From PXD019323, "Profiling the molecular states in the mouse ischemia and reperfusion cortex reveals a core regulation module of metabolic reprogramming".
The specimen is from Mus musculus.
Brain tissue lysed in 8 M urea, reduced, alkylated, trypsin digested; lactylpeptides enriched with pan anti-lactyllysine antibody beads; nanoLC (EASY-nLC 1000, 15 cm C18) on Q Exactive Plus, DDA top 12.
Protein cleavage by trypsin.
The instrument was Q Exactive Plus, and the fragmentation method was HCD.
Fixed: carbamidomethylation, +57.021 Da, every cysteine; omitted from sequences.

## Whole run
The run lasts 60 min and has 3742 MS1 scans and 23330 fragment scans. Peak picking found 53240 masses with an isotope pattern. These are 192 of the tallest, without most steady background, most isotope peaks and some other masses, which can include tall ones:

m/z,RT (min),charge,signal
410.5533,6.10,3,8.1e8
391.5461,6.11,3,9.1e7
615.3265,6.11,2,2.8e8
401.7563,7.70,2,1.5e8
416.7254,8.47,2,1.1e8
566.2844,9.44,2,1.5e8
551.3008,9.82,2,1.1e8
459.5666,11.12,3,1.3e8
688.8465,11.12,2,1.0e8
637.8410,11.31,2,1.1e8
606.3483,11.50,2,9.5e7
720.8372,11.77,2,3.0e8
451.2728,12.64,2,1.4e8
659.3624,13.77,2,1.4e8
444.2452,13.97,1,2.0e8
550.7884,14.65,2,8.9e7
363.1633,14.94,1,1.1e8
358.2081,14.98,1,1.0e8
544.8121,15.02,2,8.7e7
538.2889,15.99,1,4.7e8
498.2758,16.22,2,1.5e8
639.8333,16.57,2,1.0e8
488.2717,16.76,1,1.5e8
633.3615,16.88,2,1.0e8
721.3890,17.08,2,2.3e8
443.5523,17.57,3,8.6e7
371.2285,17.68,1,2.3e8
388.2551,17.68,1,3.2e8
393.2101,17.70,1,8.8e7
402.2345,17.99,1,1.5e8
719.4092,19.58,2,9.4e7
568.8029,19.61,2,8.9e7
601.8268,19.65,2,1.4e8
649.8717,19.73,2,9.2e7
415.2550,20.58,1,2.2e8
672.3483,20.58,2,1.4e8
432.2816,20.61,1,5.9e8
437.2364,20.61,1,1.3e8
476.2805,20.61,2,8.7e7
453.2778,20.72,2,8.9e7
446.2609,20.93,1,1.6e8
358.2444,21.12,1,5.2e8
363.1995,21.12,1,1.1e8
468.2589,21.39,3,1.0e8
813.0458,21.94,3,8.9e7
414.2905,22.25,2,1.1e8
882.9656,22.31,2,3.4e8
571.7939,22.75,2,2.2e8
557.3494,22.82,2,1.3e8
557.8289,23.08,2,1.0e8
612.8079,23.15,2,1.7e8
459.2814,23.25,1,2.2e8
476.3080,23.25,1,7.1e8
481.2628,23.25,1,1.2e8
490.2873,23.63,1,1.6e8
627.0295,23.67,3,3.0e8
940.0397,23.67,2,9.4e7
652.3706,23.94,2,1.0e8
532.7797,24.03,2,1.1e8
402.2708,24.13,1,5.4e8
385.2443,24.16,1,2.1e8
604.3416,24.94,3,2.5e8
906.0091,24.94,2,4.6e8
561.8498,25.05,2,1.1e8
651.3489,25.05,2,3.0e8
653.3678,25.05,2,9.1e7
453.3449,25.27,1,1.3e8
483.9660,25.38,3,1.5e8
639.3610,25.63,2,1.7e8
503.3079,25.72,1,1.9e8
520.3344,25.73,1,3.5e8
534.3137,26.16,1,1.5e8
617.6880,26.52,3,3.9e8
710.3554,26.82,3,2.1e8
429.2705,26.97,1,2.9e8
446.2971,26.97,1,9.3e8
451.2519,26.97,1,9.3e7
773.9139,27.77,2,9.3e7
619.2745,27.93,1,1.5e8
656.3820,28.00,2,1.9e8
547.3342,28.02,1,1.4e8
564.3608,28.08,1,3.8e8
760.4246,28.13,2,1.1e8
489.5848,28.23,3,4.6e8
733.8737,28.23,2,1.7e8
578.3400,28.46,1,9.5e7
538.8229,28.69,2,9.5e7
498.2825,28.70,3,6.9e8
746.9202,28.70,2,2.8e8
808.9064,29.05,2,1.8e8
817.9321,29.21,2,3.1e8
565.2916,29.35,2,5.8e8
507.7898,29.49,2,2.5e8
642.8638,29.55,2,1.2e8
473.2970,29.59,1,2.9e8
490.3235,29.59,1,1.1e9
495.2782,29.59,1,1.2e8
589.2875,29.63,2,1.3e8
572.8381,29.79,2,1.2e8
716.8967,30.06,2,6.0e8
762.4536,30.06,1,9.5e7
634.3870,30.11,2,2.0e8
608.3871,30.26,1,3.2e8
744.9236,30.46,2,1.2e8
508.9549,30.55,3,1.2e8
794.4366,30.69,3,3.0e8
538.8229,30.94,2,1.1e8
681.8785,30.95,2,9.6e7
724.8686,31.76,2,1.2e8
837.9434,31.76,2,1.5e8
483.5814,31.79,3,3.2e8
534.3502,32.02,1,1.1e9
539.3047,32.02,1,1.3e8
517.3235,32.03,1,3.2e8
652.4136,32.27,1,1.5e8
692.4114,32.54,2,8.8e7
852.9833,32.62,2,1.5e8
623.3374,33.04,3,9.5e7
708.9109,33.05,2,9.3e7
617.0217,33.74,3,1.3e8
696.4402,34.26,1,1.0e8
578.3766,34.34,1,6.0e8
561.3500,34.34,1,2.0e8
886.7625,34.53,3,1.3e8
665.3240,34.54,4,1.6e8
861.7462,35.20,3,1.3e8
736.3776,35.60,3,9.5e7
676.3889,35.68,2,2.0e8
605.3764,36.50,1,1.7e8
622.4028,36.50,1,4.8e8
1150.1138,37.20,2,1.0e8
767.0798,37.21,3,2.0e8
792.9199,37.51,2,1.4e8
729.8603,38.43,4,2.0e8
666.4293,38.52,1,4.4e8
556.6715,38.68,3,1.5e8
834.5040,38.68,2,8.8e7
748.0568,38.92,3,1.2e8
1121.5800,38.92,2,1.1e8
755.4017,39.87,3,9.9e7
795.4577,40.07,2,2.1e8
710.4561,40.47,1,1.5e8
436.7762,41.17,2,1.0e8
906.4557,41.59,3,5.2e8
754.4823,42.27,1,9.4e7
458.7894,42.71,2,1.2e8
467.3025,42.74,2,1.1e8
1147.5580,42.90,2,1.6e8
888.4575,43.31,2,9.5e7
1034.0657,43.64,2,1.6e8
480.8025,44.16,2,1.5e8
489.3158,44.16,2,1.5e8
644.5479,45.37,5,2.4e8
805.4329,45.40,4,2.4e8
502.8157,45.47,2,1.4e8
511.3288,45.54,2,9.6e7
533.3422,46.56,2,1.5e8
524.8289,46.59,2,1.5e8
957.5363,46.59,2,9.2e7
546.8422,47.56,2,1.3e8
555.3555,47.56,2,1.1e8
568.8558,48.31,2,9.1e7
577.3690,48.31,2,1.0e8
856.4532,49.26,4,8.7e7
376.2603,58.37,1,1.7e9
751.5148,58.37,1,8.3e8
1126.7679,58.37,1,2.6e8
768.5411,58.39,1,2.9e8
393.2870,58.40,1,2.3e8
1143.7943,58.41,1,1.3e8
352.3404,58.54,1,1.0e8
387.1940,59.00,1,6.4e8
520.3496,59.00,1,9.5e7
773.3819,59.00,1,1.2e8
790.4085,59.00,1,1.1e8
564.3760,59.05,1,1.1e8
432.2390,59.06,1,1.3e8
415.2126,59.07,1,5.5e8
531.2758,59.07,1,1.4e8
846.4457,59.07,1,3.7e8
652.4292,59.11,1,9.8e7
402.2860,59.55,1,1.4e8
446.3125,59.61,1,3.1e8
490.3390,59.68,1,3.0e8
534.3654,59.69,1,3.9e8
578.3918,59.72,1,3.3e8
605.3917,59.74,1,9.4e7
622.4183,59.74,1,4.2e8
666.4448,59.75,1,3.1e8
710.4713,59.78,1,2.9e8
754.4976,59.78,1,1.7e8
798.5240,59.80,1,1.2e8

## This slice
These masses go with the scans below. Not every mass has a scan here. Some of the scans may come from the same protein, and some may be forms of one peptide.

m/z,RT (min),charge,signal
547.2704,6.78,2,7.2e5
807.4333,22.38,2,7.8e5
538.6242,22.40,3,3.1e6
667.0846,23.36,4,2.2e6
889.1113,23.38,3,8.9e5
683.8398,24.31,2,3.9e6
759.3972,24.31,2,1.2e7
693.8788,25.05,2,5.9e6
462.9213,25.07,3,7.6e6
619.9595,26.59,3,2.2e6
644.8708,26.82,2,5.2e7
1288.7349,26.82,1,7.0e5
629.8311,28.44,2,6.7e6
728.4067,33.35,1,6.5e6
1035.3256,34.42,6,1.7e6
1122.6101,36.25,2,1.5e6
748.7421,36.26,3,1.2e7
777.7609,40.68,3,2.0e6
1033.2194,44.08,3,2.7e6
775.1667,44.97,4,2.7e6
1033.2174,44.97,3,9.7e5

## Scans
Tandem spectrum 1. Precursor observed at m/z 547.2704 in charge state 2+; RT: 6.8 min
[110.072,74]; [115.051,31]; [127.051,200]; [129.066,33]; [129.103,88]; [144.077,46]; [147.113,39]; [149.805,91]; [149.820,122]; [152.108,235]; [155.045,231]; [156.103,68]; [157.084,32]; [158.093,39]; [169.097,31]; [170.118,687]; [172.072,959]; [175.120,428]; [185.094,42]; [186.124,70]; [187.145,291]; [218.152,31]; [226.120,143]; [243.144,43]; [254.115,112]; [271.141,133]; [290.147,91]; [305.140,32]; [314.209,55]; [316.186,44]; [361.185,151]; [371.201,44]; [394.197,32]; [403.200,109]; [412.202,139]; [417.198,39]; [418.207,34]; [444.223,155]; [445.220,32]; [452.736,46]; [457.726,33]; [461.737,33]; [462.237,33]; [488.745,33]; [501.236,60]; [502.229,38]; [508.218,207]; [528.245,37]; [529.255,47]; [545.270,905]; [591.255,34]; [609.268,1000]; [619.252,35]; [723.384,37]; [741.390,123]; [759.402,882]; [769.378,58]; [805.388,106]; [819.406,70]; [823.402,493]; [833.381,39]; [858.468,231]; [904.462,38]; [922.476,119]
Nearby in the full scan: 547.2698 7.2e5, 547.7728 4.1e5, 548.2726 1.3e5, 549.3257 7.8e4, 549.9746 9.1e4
ID: GNVK[hydroxyisobutyryl]TM[Oxidation]ADR, 0.90
Source protein: Aspartate aminotransferase, cytoplasmic (Got1, P05201)
Peak annotations: 144.077 -> a2, 155.045 -> b2-NH3, 158.093 -> y1-NH3, 172.072 -> b2, 175.120 -> y1, 243.144 -> b4 2+, 254.115 -> b3-NH3, 271.141 -> b3, 290.147 -> y2, 305.140 -> y5 2+, 314.209 -> int VK[hydroxyisobutyryl], 316.186 -> int K[hydroxyisobutyryl]T, 361.185 -> y3, 403.200 -> y6-H2O 2+, 412.202 -> y6 2+, 444.223 -> y4-CH4SO, 452.736 -> y7-H2O 2+, 461.737 -> y7 2+, 462.237 -> y7 2+ isotope, 508.218 -> y4, 545.270 -> y5-CH4SO, 591.255 -> y5-H2O, 609.268 -> y5, 759.402 -> y6-CH4SO, 805.388 -> y6-H2O, 823.402 -> y6, 858.468 -> y7-CH4SO, 904.462 -> y7-H2O, 922.476 -> y7

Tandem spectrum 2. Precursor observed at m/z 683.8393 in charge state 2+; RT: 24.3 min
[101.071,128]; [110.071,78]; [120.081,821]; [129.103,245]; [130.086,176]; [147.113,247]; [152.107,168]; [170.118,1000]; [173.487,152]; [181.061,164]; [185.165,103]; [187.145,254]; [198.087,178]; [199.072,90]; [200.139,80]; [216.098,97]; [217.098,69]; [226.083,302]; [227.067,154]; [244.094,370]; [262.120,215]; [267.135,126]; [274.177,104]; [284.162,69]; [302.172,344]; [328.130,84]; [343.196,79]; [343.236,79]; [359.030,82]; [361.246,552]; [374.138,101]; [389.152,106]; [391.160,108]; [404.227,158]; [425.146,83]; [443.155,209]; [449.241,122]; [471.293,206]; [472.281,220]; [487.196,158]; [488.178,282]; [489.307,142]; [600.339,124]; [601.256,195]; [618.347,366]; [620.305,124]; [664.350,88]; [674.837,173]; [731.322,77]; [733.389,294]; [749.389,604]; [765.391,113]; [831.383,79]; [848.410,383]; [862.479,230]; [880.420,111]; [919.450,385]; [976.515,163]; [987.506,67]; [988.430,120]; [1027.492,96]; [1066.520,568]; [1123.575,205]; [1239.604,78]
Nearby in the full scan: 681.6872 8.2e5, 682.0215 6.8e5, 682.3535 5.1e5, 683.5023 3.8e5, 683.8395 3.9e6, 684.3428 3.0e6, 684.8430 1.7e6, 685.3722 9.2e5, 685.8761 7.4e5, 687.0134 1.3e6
ID: QDFNLMEQK[hydroxyisobutyryl]K, 0.90
Source protein: Beta-adducin (Add2, Q9QYB8)
Peak annotations: 101.071 -> a1, 120.081 -> immonium F, 129.103 -> y1-H2O, 130.086 -> y1-NH3, 147.113 -> y1, 216.098 -> a2, 226.083 -> b2-H2O, 227.067 -> b2-NH3, 244.094 -> b2, 262.120 -> int FN, 343.196 -> int QK[hydroxyisobutyryl], 343.236 -> y2-H2O, 361.246 -> y2, 374.138 -> b3-NH3, 389.152 -> int MEQ, 391.160 -> b3, 471.293 -> y3-H2O, 472.281 -> y3-NH3, 487.196 -> b4-H2O, 488.178 -> b4-NH3, 489.307 -> y3, 600.339 -> y4-H2O, 618.347 -> y4, 674.837 -> parent-H2O 2+, 731.322 -> b6-H2O, 749.389 -> y5, 862.479 -> y6, 976.515 -> y7, 988.430 -> b8-H2O, 1123.575 -> y8

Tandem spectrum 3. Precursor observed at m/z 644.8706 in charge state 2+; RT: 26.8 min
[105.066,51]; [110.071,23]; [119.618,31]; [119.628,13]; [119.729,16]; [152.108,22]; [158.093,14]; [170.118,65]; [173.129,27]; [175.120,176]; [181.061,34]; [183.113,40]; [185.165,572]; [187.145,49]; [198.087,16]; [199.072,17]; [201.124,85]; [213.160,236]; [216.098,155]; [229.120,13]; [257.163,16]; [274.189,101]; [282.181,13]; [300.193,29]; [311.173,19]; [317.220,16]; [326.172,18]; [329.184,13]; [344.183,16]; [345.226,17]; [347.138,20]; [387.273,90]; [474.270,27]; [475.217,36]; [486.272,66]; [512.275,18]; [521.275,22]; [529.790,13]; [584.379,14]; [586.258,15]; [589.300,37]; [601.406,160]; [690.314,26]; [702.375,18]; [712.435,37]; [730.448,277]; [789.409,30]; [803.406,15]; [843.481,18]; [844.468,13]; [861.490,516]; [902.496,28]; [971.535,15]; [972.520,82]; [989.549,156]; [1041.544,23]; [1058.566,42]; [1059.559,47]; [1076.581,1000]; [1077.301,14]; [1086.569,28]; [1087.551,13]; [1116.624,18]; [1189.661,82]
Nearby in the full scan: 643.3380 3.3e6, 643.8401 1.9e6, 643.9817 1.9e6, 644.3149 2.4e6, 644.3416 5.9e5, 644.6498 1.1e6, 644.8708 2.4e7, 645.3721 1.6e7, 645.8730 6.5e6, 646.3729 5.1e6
ID: VLSQMEK[hydroxyisobutyryl]IVR, 0.90
Source protein: Aspartate aminotransferase, cytoplasmic (Got1, P05201)
Peak annotations: 158.093 -> y1-NH3, 173.129 -> int LS-CO, 175.120 -> y1, 183.113 -> int LS-H2O, 185.165 -> a2, 198.087 -> int SQ-H2O, 201.124 -> int LS, 213.160 -> b2, 216.098 -> int SQ, 257.163 -> y2-NH3, 274.189 -> y2, 282.181 -> b3-H2O, 300.193 -> b3, 311.173 -> int LSQ-H2O, 326.172 -> int EK[hydroxyisobutyryl]-H2O, 329.184 -> int LSQ, 344.183 -> int EK[hydroxyisobutyryl], 347.138 -> int SQM, 387.273 -> y3, 486.272 -> y7-H2O 2+, 529.790 -> y8-H2O 2+, 584.379 -> y4-NH3, 601.406 -> y4, 712.435 -> y5-H2O, 730.448 -> y5, 843.481 -> y6-H2O, 844.468 -> y6-NH3, 861.490 -> y6, 971.535 -> y7-H2O, 972.520 -> y7-NH3, 989.549 -> y7, 1058.566 -> y8-H2O, 1059.559 -> y8-NH3, 1076.581 -> y8, 1189.661 -> y9

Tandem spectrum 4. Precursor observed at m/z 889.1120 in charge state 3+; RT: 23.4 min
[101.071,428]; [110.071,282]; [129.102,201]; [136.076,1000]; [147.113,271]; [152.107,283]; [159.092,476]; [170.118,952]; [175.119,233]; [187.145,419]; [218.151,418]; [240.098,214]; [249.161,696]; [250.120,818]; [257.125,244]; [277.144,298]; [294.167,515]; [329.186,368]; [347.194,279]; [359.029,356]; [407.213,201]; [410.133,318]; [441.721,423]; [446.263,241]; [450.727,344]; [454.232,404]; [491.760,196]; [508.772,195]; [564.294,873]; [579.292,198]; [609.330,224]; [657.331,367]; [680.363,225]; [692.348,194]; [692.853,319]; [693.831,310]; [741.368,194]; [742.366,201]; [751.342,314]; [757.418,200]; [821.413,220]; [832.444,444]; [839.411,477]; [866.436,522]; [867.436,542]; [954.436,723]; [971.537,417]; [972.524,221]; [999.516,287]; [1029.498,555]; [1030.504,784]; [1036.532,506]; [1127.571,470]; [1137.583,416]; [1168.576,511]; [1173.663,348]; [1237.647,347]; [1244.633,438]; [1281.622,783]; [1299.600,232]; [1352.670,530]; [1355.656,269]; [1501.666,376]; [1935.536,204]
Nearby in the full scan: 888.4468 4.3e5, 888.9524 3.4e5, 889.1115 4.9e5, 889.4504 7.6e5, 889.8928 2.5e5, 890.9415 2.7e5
ID: HRPHEVGSVQWAGSTFGPMQK[hydroxyisobutyryl]SR, 0.90
Source protein: Beta-adducin (Add2, Q9QYB8)
Peak annotations: 101.071 -> immonium Q, 110.071 -> immonium H, 159.092 -> immonium W, 175.119 -> y1, 277.144 -> b2-NH3, 294.167 -> b2, 407.213 -> b7 2+, 441.721 -> b8-H2O 2+, 450.727 -> b8 2+, 564.294 -> b10 2+, 657.331 -> b5, 692.853 -> b12 2+, 832.444 -> y6, 999.516 -> b9, 1036.532 -> y8, 1127.571 -> b10, 1137.583 -> y9, 1281.622 -> y11, 1352.670 -> y12

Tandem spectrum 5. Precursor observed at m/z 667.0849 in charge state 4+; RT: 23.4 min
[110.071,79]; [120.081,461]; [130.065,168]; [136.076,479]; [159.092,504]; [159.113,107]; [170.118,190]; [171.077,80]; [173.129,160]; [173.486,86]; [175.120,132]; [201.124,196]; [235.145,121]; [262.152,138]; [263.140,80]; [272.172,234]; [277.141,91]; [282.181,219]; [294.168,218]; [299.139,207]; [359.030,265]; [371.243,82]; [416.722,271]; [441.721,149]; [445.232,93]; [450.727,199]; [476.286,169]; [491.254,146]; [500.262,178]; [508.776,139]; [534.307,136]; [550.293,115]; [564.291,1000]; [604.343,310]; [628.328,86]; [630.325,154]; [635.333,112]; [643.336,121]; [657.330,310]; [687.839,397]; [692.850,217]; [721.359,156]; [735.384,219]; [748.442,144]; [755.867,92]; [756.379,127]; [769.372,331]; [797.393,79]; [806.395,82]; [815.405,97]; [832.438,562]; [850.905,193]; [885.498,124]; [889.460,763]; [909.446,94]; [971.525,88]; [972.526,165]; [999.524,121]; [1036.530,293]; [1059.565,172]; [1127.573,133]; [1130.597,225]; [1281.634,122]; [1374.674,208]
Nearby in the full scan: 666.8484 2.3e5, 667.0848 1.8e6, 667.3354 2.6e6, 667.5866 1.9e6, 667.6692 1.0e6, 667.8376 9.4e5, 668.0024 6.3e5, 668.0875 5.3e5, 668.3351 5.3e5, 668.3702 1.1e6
The same neutral mass as scan 4, at another charge and at about the same time. Shared peaks include scan 4's b9, b10, b10 2+, b12 2+, y1, y6, y8 and y11.
ID: HRPHEVGSVQWAGSTFGPMQK[hydroxyisobutyryl]SR, 0.90
Source protein: Beta-adducin (Add2, Q9QYB8)
Peak annotations: 110.071 -> immonium H, 120.081 -> immonium F, 159.092 -> immonium W, 175.120 -> y1, 262.152 -> y2, 277.141 -> b2-NH3, 294.168 -> b2, 416.722 -> y6 2+, 441.721 -> b8-H2O 2+, 445.232 -> y7 2+, 450.727 -> b8 2+, 476.286 -> y3, 491.254 -> b9-H2O 2+, 500.262 -> b9 2+, 564.291 -> b10 2+, 604.343 -> y4, 657.330 -> b5, 692.850 -> b12 2+, 721.359 -> b13 2+, 735.384 -> y5, 755.867 -> b14-H2O 2+, 806.395 -> b15-H2O 2+, 815.405 -> b15 2+, 832.438 -> y6, 889.460 -> y7, 971.525 -> a9, 999.524 -> b9, 1036.530 -> y8, 1127.573 -> b10, 1281.634 -> y11

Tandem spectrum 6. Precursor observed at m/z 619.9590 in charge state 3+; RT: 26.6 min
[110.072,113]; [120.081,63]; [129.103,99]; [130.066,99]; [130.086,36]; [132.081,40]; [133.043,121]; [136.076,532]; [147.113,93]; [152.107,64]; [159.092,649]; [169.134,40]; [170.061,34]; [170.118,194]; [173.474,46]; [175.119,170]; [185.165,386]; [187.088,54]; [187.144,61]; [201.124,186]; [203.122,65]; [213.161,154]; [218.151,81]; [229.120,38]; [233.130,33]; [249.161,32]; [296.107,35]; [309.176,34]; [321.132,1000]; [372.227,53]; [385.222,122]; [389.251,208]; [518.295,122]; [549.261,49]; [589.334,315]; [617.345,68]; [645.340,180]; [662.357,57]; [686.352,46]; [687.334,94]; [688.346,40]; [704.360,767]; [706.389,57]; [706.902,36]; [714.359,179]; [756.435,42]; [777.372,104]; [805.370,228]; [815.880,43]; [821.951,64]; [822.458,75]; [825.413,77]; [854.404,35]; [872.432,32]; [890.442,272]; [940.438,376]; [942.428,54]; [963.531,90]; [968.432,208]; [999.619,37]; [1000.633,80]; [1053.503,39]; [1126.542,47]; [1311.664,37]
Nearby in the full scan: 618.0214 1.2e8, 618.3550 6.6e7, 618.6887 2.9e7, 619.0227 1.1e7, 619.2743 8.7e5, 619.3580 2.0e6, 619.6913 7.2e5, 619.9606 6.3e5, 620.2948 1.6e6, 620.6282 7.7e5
ID: DIRPYCYWDAEK[hydroxyisobutyryl]R, 0.90
Source protein: Aspartate aminotransferase, cytoplasmic (Got1, P05201)
Peak annotations: 133.043 -> immonium C(cam), 136.076 -> immonium Y, 159.092 -> immonium W, 175.119 -> y1, 201.124 -> a2, 229.120 -> b2, 233.130 -> b4-NH3 2+, 372.227 -> y2-NH3, 385.222 -> b3, 389.251 -> y2, 518.295 -> y3, 589.334 -> y4, 617.345 -> a5, 645.340 -> b5, 686.352 -> y5-H2O, 687.334 -> y5-NH3, 704.360 -> y5, 777.372 -> a6, 805.370 -> b6, 872.432 -> y6-H2O, 890.442 -> y6, 940.438 -> a7, 968.432 -> b7, 1053.503 -> y7

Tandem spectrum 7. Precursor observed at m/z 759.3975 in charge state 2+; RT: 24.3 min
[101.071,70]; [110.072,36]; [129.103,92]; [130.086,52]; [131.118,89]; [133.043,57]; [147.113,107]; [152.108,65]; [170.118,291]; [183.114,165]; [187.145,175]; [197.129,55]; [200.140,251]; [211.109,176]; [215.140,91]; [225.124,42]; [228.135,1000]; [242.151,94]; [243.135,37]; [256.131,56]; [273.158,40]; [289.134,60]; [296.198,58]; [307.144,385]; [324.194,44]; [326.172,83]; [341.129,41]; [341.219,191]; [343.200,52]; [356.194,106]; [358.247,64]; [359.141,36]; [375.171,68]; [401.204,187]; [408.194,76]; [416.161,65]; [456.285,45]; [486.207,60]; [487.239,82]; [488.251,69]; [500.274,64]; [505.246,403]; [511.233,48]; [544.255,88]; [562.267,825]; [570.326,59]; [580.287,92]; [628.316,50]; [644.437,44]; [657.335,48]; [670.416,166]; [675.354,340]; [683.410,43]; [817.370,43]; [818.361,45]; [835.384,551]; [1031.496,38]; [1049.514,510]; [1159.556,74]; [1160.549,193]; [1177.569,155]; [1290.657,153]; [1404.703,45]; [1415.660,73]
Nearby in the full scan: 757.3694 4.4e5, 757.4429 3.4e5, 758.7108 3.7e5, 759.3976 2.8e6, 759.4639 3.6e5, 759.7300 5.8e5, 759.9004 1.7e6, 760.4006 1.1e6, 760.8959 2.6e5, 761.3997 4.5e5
ID: INLQK[hydroxyisobutyryl]CLGPTCK, 0.90
Source protein: Beta-adducin (Add2, Q9QYB8)
Peak annotations: 101.071 -> immonium Q, 129.103 -> y1-H2O, 130.086 -> y1-NH3, 133.043 -> immonium C(cam), 147.113 -> y1, 200.140 -> a2, 211.109 -> b2-NH3, 228.135 -> b2, 242.151 -> int LQ, 256.131 -> int GPT, 289.134 -> y2-H2O, 307.144 -> y2, 324.194 -> b3-NH3, 341.129 -> int PTC-H2O, 341.219 -> b3, 343.200 -> int QK[hydroxyisobutyryl], 356.194 -> int NLQ, 359.141 -> int PTC, 375.171 -> int K[hydroxyisobutyryl]C, 408.194 -> y3, 416.161 -> int GPTC, 456.285 -> int LQK[hydroxyisobutyryl], 487.239 -> y4-H2O, 505.246 -> y4, 544.255 -> y5-H2O, 562.267 -> y5, 570.326 -> int NLQK[hydroxyisobutyryl], 580.287 -> y9-H2O 2+, 657.335 -> y6-H2O, 675.354 -> y6, 683.410 -> b5, 817.370 -> y7-H2O, 818.361 -> y7-NH3, 835.384 -> y7, 1031.496 -> y8-H2O, 1049.514 -> y8, 1159.556 -> y9-H2O, 1160.549 -> y9-NH3, 1177.569 -> y9, 1290.657 -> y10, 1404.703 -> y11

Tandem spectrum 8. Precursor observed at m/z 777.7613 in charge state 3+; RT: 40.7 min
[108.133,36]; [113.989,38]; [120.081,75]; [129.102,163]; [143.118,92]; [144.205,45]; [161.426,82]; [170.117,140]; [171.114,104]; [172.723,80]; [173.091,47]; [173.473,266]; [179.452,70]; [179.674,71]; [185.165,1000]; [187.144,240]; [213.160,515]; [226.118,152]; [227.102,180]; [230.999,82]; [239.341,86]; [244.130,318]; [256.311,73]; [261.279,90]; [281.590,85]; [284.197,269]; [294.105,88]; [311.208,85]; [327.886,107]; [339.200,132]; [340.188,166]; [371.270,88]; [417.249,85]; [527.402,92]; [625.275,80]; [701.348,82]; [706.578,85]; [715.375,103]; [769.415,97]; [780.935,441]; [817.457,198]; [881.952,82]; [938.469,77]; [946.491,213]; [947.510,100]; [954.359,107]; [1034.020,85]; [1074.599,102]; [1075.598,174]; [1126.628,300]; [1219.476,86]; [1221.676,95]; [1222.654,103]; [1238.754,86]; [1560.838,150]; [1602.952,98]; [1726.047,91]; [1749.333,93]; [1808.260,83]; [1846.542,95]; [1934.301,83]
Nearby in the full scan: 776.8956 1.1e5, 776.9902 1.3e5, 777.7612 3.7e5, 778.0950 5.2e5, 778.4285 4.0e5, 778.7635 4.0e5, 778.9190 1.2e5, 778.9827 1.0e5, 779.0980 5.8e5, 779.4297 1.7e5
ID: IVAATLSDPELFKEWK[hydroxyisobutyryl]GNVK, 0.40
Source protein: Aspartate aminotransferase, cytoplasmic (Got1, P05201), if the peptide is right
Peak annotations: 120.081 -> immonium F, 129.102 -> y1-H2O, 185.165 -> a2, 213.160 -> b2, 226.118 -> int AAT-H2O, 244.130 -> int AAT, 284.197 -> b3, 340.188 -> int PEL, 417.249 -> y4, 780.935 -> y12 2+, 817.457 -> y6, 881.952 -> y14 2+, 946.491 -> y7, 1074.599 -> y8, 1221.676 -> y9, 1560.838 -> y12

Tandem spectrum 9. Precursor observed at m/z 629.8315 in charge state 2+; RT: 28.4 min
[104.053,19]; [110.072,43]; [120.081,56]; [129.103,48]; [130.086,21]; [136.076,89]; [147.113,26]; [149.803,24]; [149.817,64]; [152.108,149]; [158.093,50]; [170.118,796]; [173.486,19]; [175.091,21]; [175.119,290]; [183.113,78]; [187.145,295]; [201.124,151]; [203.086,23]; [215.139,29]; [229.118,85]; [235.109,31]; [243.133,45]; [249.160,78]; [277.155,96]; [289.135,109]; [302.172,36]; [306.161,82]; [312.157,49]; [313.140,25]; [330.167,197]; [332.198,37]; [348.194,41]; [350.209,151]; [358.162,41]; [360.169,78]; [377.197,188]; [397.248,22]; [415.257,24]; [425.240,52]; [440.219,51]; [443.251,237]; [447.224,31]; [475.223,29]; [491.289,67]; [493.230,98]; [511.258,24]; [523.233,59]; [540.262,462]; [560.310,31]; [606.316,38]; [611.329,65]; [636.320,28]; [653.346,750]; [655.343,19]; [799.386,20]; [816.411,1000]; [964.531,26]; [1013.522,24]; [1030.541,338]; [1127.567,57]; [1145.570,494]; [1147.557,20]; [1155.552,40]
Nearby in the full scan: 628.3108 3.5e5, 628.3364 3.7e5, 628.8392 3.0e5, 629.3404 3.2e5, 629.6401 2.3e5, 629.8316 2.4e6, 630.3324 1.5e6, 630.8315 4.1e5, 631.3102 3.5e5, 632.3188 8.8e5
ID: IDK[hydroxyisobutyryl]YLYAMR, 0.90
Source protein: Hexokinase-1 (Hk1, P17710)
Peak annotations: 104.053 -> immonium M, 136.076 -> immonium Y, 158.093 -> y1-NH3, 175.091 -> int AM-CO, 175.119 -> y1, 201.124 -> a2, 203.086 -> int AM, 229.118 -> b2, 235.109 -> int YA, 249.160 -> int YL-CO, 277.155 -> int YL, 289.135 -> y2-NH3, 302.172 -> int DK[hydroxyisobutyryl]-CO, 306.161 -> y2, 330.167 -> int DK[hydroxyisobutyryl], 348.194 -> int LYA, 360.169 -> y3-NH3, 377.197 -> y3, 415.257 -> a3, 425.240 -> b3-H2O, 440.219 -> int YLY, 443.251 -> b3, 491.289 -> int K[hydroxyisobutyryl]YL, 493.230 -> int DK[hydroxyisobutyryl]Y, 511.258 -> int YLYA, 523.233 -> y4-NH3, 540.262 -> y4, 606.316 -> b4, 636.320 -> y5-NH3, 653.346 -> y5, 799.386 -> y6-NH3, 816.411 -> y6, 1013.522 -> y7-NH3, 1030.541 -> y7, 1127.567 -> y8-H2O, 1145.570 -> y8

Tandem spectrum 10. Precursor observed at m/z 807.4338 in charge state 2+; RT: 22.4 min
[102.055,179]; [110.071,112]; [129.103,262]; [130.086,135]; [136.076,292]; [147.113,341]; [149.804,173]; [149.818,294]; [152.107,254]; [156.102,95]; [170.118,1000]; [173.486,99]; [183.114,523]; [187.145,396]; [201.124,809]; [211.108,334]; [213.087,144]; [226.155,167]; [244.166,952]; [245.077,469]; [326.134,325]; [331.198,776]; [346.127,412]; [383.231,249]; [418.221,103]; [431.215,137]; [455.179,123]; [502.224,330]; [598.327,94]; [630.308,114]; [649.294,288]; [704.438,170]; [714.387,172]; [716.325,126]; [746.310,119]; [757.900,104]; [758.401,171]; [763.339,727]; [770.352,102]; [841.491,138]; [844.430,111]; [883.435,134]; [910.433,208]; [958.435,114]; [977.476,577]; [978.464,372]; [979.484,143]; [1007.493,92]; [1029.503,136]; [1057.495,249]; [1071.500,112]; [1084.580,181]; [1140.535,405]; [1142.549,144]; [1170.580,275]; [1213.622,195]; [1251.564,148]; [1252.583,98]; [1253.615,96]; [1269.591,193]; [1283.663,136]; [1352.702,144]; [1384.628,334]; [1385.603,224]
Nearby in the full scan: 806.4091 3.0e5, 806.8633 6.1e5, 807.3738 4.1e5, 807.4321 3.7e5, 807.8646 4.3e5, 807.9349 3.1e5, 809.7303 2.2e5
ID: VSK[hydroxyisobutyryl]EQDHFLISPK, 0.90
Source protein: Beta-adducin (Add2, Q9QYB8)
Peak annotations: 102.055 -> immonium E, 110.071 -> immonium H, 129.103 -> y1-H2O, 130.086 -> y1-NH3, 147.113 -> y1, 226.155 -> y2-H2O, 244.166 -> y2, 331.198 -> y3, 383.231 -> b3-H2O, 431.215 -> int SK[hydroxyisobutyryl]E, 704.438 -> y6, 714.387 -> y11 2+, 757.900 -> y12 2+, 758.401 -> y12 2+ isotope, 841.491 -> y7, 910.433 -> b7, 1029.503 -> a8, 1057.495 -> b8, 1084.580 -> y9, 1170.580 -> b9, 1213.622 -> y10, 1283.663 -> b10

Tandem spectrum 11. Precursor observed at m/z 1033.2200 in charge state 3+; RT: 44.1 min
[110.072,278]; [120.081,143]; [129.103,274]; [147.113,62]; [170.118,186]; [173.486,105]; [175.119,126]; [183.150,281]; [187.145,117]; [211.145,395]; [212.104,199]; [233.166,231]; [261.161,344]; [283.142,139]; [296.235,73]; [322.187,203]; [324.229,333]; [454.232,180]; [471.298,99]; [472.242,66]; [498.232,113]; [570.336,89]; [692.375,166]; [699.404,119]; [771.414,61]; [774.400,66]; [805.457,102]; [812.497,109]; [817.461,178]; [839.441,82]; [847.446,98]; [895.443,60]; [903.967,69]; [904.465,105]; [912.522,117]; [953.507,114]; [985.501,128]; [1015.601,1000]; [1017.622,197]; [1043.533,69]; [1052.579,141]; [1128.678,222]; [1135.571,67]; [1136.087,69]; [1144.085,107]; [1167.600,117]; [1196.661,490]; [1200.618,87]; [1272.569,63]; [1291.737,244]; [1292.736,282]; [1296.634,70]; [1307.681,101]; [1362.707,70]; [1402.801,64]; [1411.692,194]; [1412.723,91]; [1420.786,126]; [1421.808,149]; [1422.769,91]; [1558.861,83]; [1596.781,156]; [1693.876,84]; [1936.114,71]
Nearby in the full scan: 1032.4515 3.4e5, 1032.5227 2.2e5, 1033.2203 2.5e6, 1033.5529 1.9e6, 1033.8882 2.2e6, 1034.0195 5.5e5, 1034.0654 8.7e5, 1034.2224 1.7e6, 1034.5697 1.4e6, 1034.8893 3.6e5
ID: KVEQK[hydroxyisobutyryl]IANDNSLNHEYLPILGLAEFR, 0.35
Source protein: Aspartate aminotransferase, cytoplasmic (Got1, P05201), if the peptide is right
Peak annotations: 110.072 -> immonium H, 120.081 -> immonium F, 175.119 -> y1, 211.145 -> b2-NH3, 322.187 -> y2, 324.229 -> int LPI, 454.232 -> int EQK[hydroxyisobutyryl]-H2O, 472.242 -> int EQK[hydroxyisobutyryl], 692.375 -> y6, 699.404 -> b5, 805.457 -> y7, 812.497 -> b6, 839.441 -> b14 2+, 895.443 -> b15-NH3 2+, 903.967 -> b15 2+, 904.465 -> b15 2+ isotope, 1015.601 -> y9, 1128.678 -> y10, 1291.737 -> y11, 1292.736 -> y11 isotope, 1296.634 -> b11-NH3, 1362.707 -> y23-NH3 2+, 1420.786 -> y12

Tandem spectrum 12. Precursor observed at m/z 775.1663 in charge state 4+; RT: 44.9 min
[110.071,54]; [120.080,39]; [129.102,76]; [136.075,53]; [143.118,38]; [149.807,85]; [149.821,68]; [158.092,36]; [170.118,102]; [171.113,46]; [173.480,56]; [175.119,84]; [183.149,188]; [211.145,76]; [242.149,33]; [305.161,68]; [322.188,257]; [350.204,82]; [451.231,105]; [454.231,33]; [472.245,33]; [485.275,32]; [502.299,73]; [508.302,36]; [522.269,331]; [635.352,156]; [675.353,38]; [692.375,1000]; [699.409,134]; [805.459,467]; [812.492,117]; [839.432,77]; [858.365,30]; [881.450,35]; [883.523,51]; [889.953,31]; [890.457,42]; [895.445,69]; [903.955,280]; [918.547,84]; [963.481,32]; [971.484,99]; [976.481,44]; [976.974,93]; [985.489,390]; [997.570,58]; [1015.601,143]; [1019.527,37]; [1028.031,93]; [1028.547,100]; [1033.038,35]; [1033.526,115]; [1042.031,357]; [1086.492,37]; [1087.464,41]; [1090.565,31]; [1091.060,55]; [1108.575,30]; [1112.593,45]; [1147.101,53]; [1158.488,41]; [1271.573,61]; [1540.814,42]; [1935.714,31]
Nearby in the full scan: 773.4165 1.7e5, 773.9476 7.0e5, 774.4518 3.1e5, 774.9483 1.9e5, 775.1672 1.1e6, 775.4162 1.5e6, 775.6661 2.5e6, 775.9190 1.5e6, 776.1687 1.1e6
ID: KVEQK[hydroxyisobutyryl]IANDNSLNHEYLPILGLAEFR, 0.90
Source protein: Aspartate aminotransferase, cytoplasmic (Got1, P05201)
Peak annotations: 110.071 -> immonium H, 120.080 -> immonium F, 136.075 -> immonium Y, 143.118 -> int LG-CO, 158.092 -> y1-NH3, 171.113 -> int LG, 175.119 -> y1, 211.145 -> b2-NH3, 242.149 -> int GLA, 305.161 -> y2-NH3, 322.188 -> y2, 350.204 -> b5 2+, 451.231 -> y3, 454.231 -> int EQK[hydroxyisobutyryl]-H2O, 472.245 -> int EQK[hydroxyisobutyryl], 485.275 -> b4, 508.302 -> y9 2+, 522.269 -> y4, 635.352 -> y5, 675.353 -> y6-NH3, 692.375 -> y6, 699.409 -> b5, 805.459 -> y7, 812.492 -> b6, 839.432 -> b14 2+, 883.523 -> b7, 895.445 -> b15-NH3 2+, 903.955 -> b15 2+, 918.547 -> y8, 976.481 -> b16-H2O 2+, 976.974 -> b16-NH3 2+, 985.489 -> b16 2+, 997.570 -> b8, 1015.601 -> y9, 1033.526 -> b17-NH3 2+, 1042.031 -> b17 2+, 1090.565 -> b18 2+, 1091.060 -> b18 2+ isotope, 1112.593 -> b9, 1147.101 -> b19 2+, 1540.814 -> b13

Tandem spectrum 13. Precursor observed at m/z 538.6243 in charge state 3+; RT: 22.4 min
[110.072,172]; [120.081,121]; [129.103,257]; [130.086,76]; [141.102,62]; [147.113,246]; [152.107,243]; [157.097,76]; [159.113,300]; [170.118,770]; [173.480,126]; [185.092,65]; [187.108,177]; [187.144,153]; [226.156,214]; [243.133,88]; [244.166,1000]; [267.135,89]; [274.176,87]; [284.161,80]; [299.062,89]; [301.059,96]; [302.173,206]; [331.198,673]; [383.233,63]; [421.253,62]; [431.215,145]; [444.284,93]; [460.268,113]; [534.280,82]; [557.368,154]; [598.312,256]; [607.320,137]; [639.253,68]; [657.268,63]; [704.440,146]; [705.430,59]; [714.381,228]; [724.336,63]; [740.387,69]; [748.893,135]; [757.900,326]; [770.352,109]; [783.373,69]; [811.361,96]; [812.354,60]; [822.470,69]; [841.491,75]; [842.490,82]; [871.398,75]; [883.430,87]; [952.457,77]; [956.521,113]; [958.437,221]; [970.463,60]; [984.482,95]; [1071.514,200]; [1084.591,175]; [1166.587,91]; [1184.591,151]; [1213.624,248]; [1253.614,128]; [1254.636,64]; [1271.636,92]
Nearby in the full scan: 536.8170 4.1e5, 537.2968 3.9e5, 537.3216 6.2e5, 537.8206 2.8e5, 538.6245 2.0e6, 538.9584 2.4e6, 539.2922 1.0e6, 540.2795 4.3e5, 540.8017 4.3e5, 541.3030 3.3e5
Same neutral mass as scan 10, at another charge and at about the same time. Shared peaks include that scan's y2, y3, y6, y7, y9, y10, y11 2+ and y12 2+.
ID: VSK[hydroxyisobutyryl]EQDHFLISPK, 0.90
Source protein: Beta-adducin (Add2, Q9QYB8)
Peak annotations: 110.072 -> immonium H, 120.081 -> immonium F, 129.103 -> y1-H2O, 130.086 -> y1-NH3, 147.113 -> y1, 157.097 -> y3-H2O 2+, 159.113 -> a2, 185.092 -> int SP, 187.108 -> b2, 226.156 -> y2-H2O, 244.166 -> y2, 274.176 -> int SK[hydroxyisobutyryl]-CO, 284.161 -> int SK[hydroxyisobutyryl]-H2O, 302.173 -> int SK[hydroxyisobutyryl], 331.198 -> y3, 383.233 -> b3-H2O, 421.253 -> y7 2+, 431.215 -> int SK[hydroxyisobutyryl]E, 444.284 -> y4, 534.280 -> y9-NH3 2+, 557.368 -> y5, 598.312 -> y10-H2O 2+, 607.320 -> y10 2+, 704.440 -> y6, 714.381 -> y11 2+, 748.893 -> y12-H2O 2+, 757.900 -> y12 2+, 841.491 -> y7, 956.521 -> y8, 1084.591 -> y9, 1213.624 -> y10

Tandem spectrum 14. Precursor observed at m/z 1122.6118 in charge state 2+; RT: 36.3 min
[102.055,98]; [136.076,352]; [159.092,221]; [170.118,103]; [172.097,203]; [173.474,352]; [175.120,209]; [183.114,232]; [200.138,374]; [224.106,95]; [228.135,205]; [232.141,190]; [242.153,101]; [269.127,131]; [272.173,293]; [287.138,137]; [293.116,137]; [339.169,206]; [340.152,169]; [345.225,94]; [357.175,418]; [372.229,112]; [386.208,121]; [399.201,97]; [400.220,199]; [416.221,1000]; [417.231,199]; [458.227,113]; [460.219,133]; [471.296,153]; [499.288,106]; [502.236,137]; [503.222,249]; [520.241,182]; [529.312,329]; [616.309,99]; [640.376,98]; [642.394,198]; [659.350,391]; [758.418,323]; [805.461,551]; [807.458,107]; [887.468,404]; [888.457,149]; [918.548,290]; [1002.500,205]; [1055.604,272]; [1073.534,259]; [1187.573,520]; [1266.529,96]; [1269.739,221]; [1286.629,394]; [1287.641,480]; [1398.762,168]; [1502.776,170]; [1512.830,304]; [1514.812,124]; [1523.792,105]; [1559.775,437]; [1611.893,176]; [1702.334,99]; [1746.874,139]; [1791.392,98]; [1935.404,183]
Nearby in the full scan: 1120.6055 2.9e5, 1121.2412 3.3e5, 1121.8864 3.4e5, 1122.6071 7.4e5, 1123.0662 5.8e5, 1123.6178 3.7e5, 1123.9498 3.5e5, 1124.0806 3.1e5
ID: QVEYLVNEK[hydroxyisobutyryl]HIYLLPSGR, 0.90
Source protein: Aspartate aminotransferase, cytoplasmic (Got1, P05201)
Peak annotations: 102.055 -> immonium E, 136.076 -> immonium Y, 175.120 -> y1, 200.138 -> a2, 228.135 -> b2, 232.141 -> y2, 293.116 -> int EY, 339.169 -> b3-H2O, 340.152 -> b3-NH3, 357.175 -> b3, 399.201 -> y4-NH3, 458.227 -> int NEK[hydroxyisobutyryl], 502.236 -> b4-H2O, 503.222 -> b4-NH3, 520.241 -> b4, 529.312 -> y5, 642.394 -> y6, 805.461 -> y7, 918.548 -> y8, 1055.604 -> y9, 1269.739 -> y10, 1512.830 -> y12, 1611.893 -> y13

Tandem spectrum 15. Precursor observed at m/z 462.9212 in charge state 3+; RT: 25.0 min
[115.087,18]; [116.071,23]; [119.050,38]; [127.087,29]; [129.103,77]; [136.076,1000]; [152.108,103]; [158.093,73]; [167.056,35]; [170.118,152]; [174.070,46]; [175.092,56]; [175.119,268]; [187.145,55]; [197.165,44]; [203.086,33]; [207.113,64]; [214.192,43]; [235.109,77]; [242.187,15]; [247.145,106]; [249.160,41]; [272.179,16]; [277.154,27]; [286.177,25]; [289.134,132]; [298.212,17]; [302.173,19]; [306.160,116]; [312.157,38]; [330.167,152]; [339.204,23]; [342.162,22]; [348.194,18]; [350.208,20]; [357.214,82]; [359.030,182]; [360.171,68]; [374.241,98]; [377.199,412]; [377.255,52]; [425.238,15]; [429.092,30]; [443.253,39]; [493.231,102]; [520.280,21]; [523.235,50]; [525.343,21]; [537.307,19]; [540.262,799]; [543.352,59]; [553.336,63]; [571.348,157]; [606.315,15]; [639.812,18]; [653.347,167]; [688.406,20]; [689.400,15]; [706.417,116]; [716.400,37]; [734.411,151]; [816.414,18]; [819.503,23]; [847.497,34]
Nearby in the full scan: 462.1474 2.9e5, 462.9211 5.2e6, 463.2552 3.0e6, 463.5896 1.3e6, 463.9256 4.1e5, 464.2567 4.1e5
Against scan 9, the neutral mass is about 128.09 Da heavier. Recurring here: scan 9's y1, y2, y3, y4, y5 and y6. Moved by the same mass: that scan's b2 to 357.214 (b3 here), b3 to 571.348 (b4 here), b4 to 734.411 (b5 here).
ID: KIDK[hydroxyisobutyryl]YLYAMR, 0.90
Source protein: Hexokinase-1 (Hk1, P17710)
Peak annotations: 136.076 -> immonium Y, 158.093 -> y1-NH3, 175.092 -> int AM-CO, 175.119 -> y1, 203.086 -> int AM, 207.113 -> int YA-CO, 214.192 -> a2, 235.109 -> int YA, 242.187 -> b2, 249.160 -> int YL-CO, 277.154 -> int YL, 286.177 -> b4 2+, 289.134 -> y2-NH3, 302.173 -> int DK[hydroxyisobutyryl]-CO, 306.160 -> y2, 330.167 -> int DK[hydroxyisobutyryl], 339.204 -> b3-H2O, 348.194 -> int LYA, 357.214 -> b3, 360.171 -> y3-NH3, 377.199 -> y3, 443.253 -> int IDK[hydroxyisobutyryl], 493.231 -> int DK[hydroxyisobutyryl]Y, 523.235 -> y4-NH3, 540.262 -> y4, 543.352 -> a4, 553.336 -> b4-H2O, 571.348 -> b4, 606.315 -> int IDK[hydroxyisobutyryl]Y, 653.347 -> y5, 706.417 -> a5, 716.400 -> b5-H2O, 734.411 -> b5, 816.414 -> y6, 819.503 -> a6, 847.497 -> b6

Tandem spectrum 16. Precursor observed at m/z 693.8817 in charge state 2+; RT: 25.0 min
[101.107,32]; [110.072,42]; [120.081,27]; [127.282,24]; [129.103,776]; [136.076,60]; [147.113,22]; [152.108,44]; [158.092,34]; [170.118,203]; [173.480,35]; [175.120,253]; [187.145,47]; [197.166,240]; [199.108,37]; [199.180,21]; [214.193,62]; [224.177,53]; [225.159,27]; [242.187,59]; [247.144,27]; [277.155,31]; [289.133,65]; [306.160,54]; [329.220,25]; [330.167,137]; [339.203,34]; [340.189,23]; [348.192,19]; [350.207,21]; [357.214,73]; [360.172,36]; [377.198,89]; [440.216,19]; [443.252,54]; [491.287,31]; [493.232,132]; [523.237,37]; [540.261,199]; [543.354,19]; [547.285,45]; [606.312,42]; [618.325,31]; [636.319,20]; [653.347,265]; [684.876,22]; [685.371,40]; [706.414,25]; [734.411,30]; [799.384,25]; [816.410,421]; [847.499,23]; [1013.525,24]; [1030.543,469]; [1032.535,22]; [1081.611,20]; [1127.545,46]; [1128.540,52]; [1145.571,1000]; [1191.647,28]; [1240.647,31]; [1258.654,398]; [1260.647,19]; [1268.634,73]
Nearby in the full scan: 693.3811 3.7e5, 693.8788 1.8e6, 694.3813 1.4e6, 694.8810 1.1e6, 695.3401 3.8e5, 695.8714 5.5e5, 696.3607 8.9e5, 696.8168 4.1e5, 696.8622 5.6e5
The same neutral mass as scan 15, at another charge and at about the same time. The peaks in common include scan 15's b5, b6, y1, y2, y3, y4, y5 and y6.
ID: KIDK[hydroxyisobutyryl]YLYAMR, 0.90
Source protein: Hexokinase-1 (Hk1, P17710)
Peak annotations: 101.107 -> a1, 136.076 -> immonium Y, 158.092 -> y1-NH3, 175.120 -> y1, 214.193 -> a2, 224.177 -> b2-H2O, 225.159 -> b2-NH3, 242.187 -> b2, 277.155 -> int YL, 289.133 -> y2-NH3, 306.160 -> y2, 329.220 -> a3, 330.167 -> int DK[hydroxyisobutyryl], 339.203 -> b3-H2O, 340.189 -> b3-NH3, 348.192 -> int LYA, 357.214 -> b3, 360.172 -> y3-NH3, 377.198 -> y3, 440.216 -> int YLY, 443.252 -> int IDK[hydroxyisobutyryl], 491.287 -> int K[hydroxyisobutyryl]YL, 493.232 -> int DK[hydroxyisobutyryl]Y, 523.237 -> y4-NH3, 540.261 -> y4, 606.312 -> int IDK[hydroxyisobutyryl]Y, 636.319 -> y5-NH3, 653.347 -> y5, 684.876 -> parent-H2O 2+, 685.371 -> parent-NH3 2+, 706.414 -> a5, 734.411 -> b5, 799.384 -> y6-NH3, 816.410 -> y6, 847.499 -> b6, 1013.525 -> y7-NH3, 1030.543 -> y7, 1128.540 -> y8-NH3, 1145.571 -> y8, 1240.647 -> y9-H2O, 1258.654 -> y9

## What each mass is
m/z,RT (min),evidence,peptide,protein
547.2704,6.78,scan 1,GNVK[hydroxyisobutyryl]TM[Oxidation]ADR,Got1
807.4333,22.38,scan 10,VSK[hydroxyisobutyryl]EQDHFLISPK,Add2
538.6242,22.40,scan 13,VSK[hydroxyisobutyryl]EQDHFLISPK,Add2
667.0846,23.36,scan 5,HRPHEVGSVQWAGSTFGPMQK[hydroxyisobutyryl]SR,Add2
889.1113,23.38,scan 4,HRPHEVGSVQWAGSTFGPMQK[hydroxyisobutyryl]SR,Add2
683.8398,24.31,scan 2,QDFNLMEQK[hydroxyisobutyryl]K,Add2
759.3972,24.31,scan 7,INLQK[hydroxyisobutyryl]CLGPTCK,Add2
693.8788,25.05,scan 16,KIDK[hydroxyisobutyryl]YLYAMR,Hk1
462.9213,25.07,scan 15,KIDK[hydroxyisobutyryl]YLYAMR,Hk1
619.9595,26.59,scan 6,DIRPYCYWDAEK[hydroxyisobutyryl]R,Got1
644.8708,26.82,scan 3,VLSQMEK[hydroxyisobutyryl]IVR,Got1
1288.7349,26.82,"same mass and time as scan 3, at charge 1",VLSQMEK[hydroxyisobutyryl]IVR,Got1
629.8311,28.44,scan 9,IDK[hydroxyisobutyryl]YLYAMR,Hk1
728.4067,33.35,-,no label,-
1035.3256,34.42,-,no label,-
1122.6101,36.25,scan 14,QVEYLVNEK[hydroxyisobutyryl]HIYLLPSGR,Got1
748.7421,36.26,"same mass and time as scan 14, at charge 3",QVEYLVNEK[hydroxyisobutyryl]HIYLLPSGR,Got1
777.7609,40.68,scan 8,IVAATLSDPELFKEWK[hydroxyisobutyryl]GNVK (only a guess),"Got1, if the peptide is right"
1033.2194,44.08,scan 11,KVEQK[hydroxyisobutyryl]IANDNSLNHEYLPILGLAEFR (only a guess),"Got1, if the peptide is right"
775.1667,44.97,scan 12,KVEQK[hydroxyisobutyryl]IANDNSLNHEYLPILGLAEFR,Got1
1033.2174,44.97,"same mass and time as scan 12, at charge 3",KVEQK[hydroxyisobutyryl]IANDNSLNHEYLPILGLAEFR,Got1

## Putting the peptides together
- Scans 1, 3, 6, 12 and 14: 5 peptides of Aspartate aminotransferase, cytoplasmic (Got1, P05201). These scans cover residues 56-81, 155-167, 284-293, 322-330 and 370-387 of its 413 residues. Scans 8 and 11 may belong here too.
- Scans 2, 4, 5, 7, 10 and 13: 4 peptides of Beta-adducin (Add2, Q9QYB8). These scans cover residues 43-52, 161-173, 272-283 and 337-359 of its 725 residues.
- Scans 9, 15 and 16: 2 peptides of Hexokinase-1 (Hk1, P17710). These scans cover residues 77-86 of its 974 residues.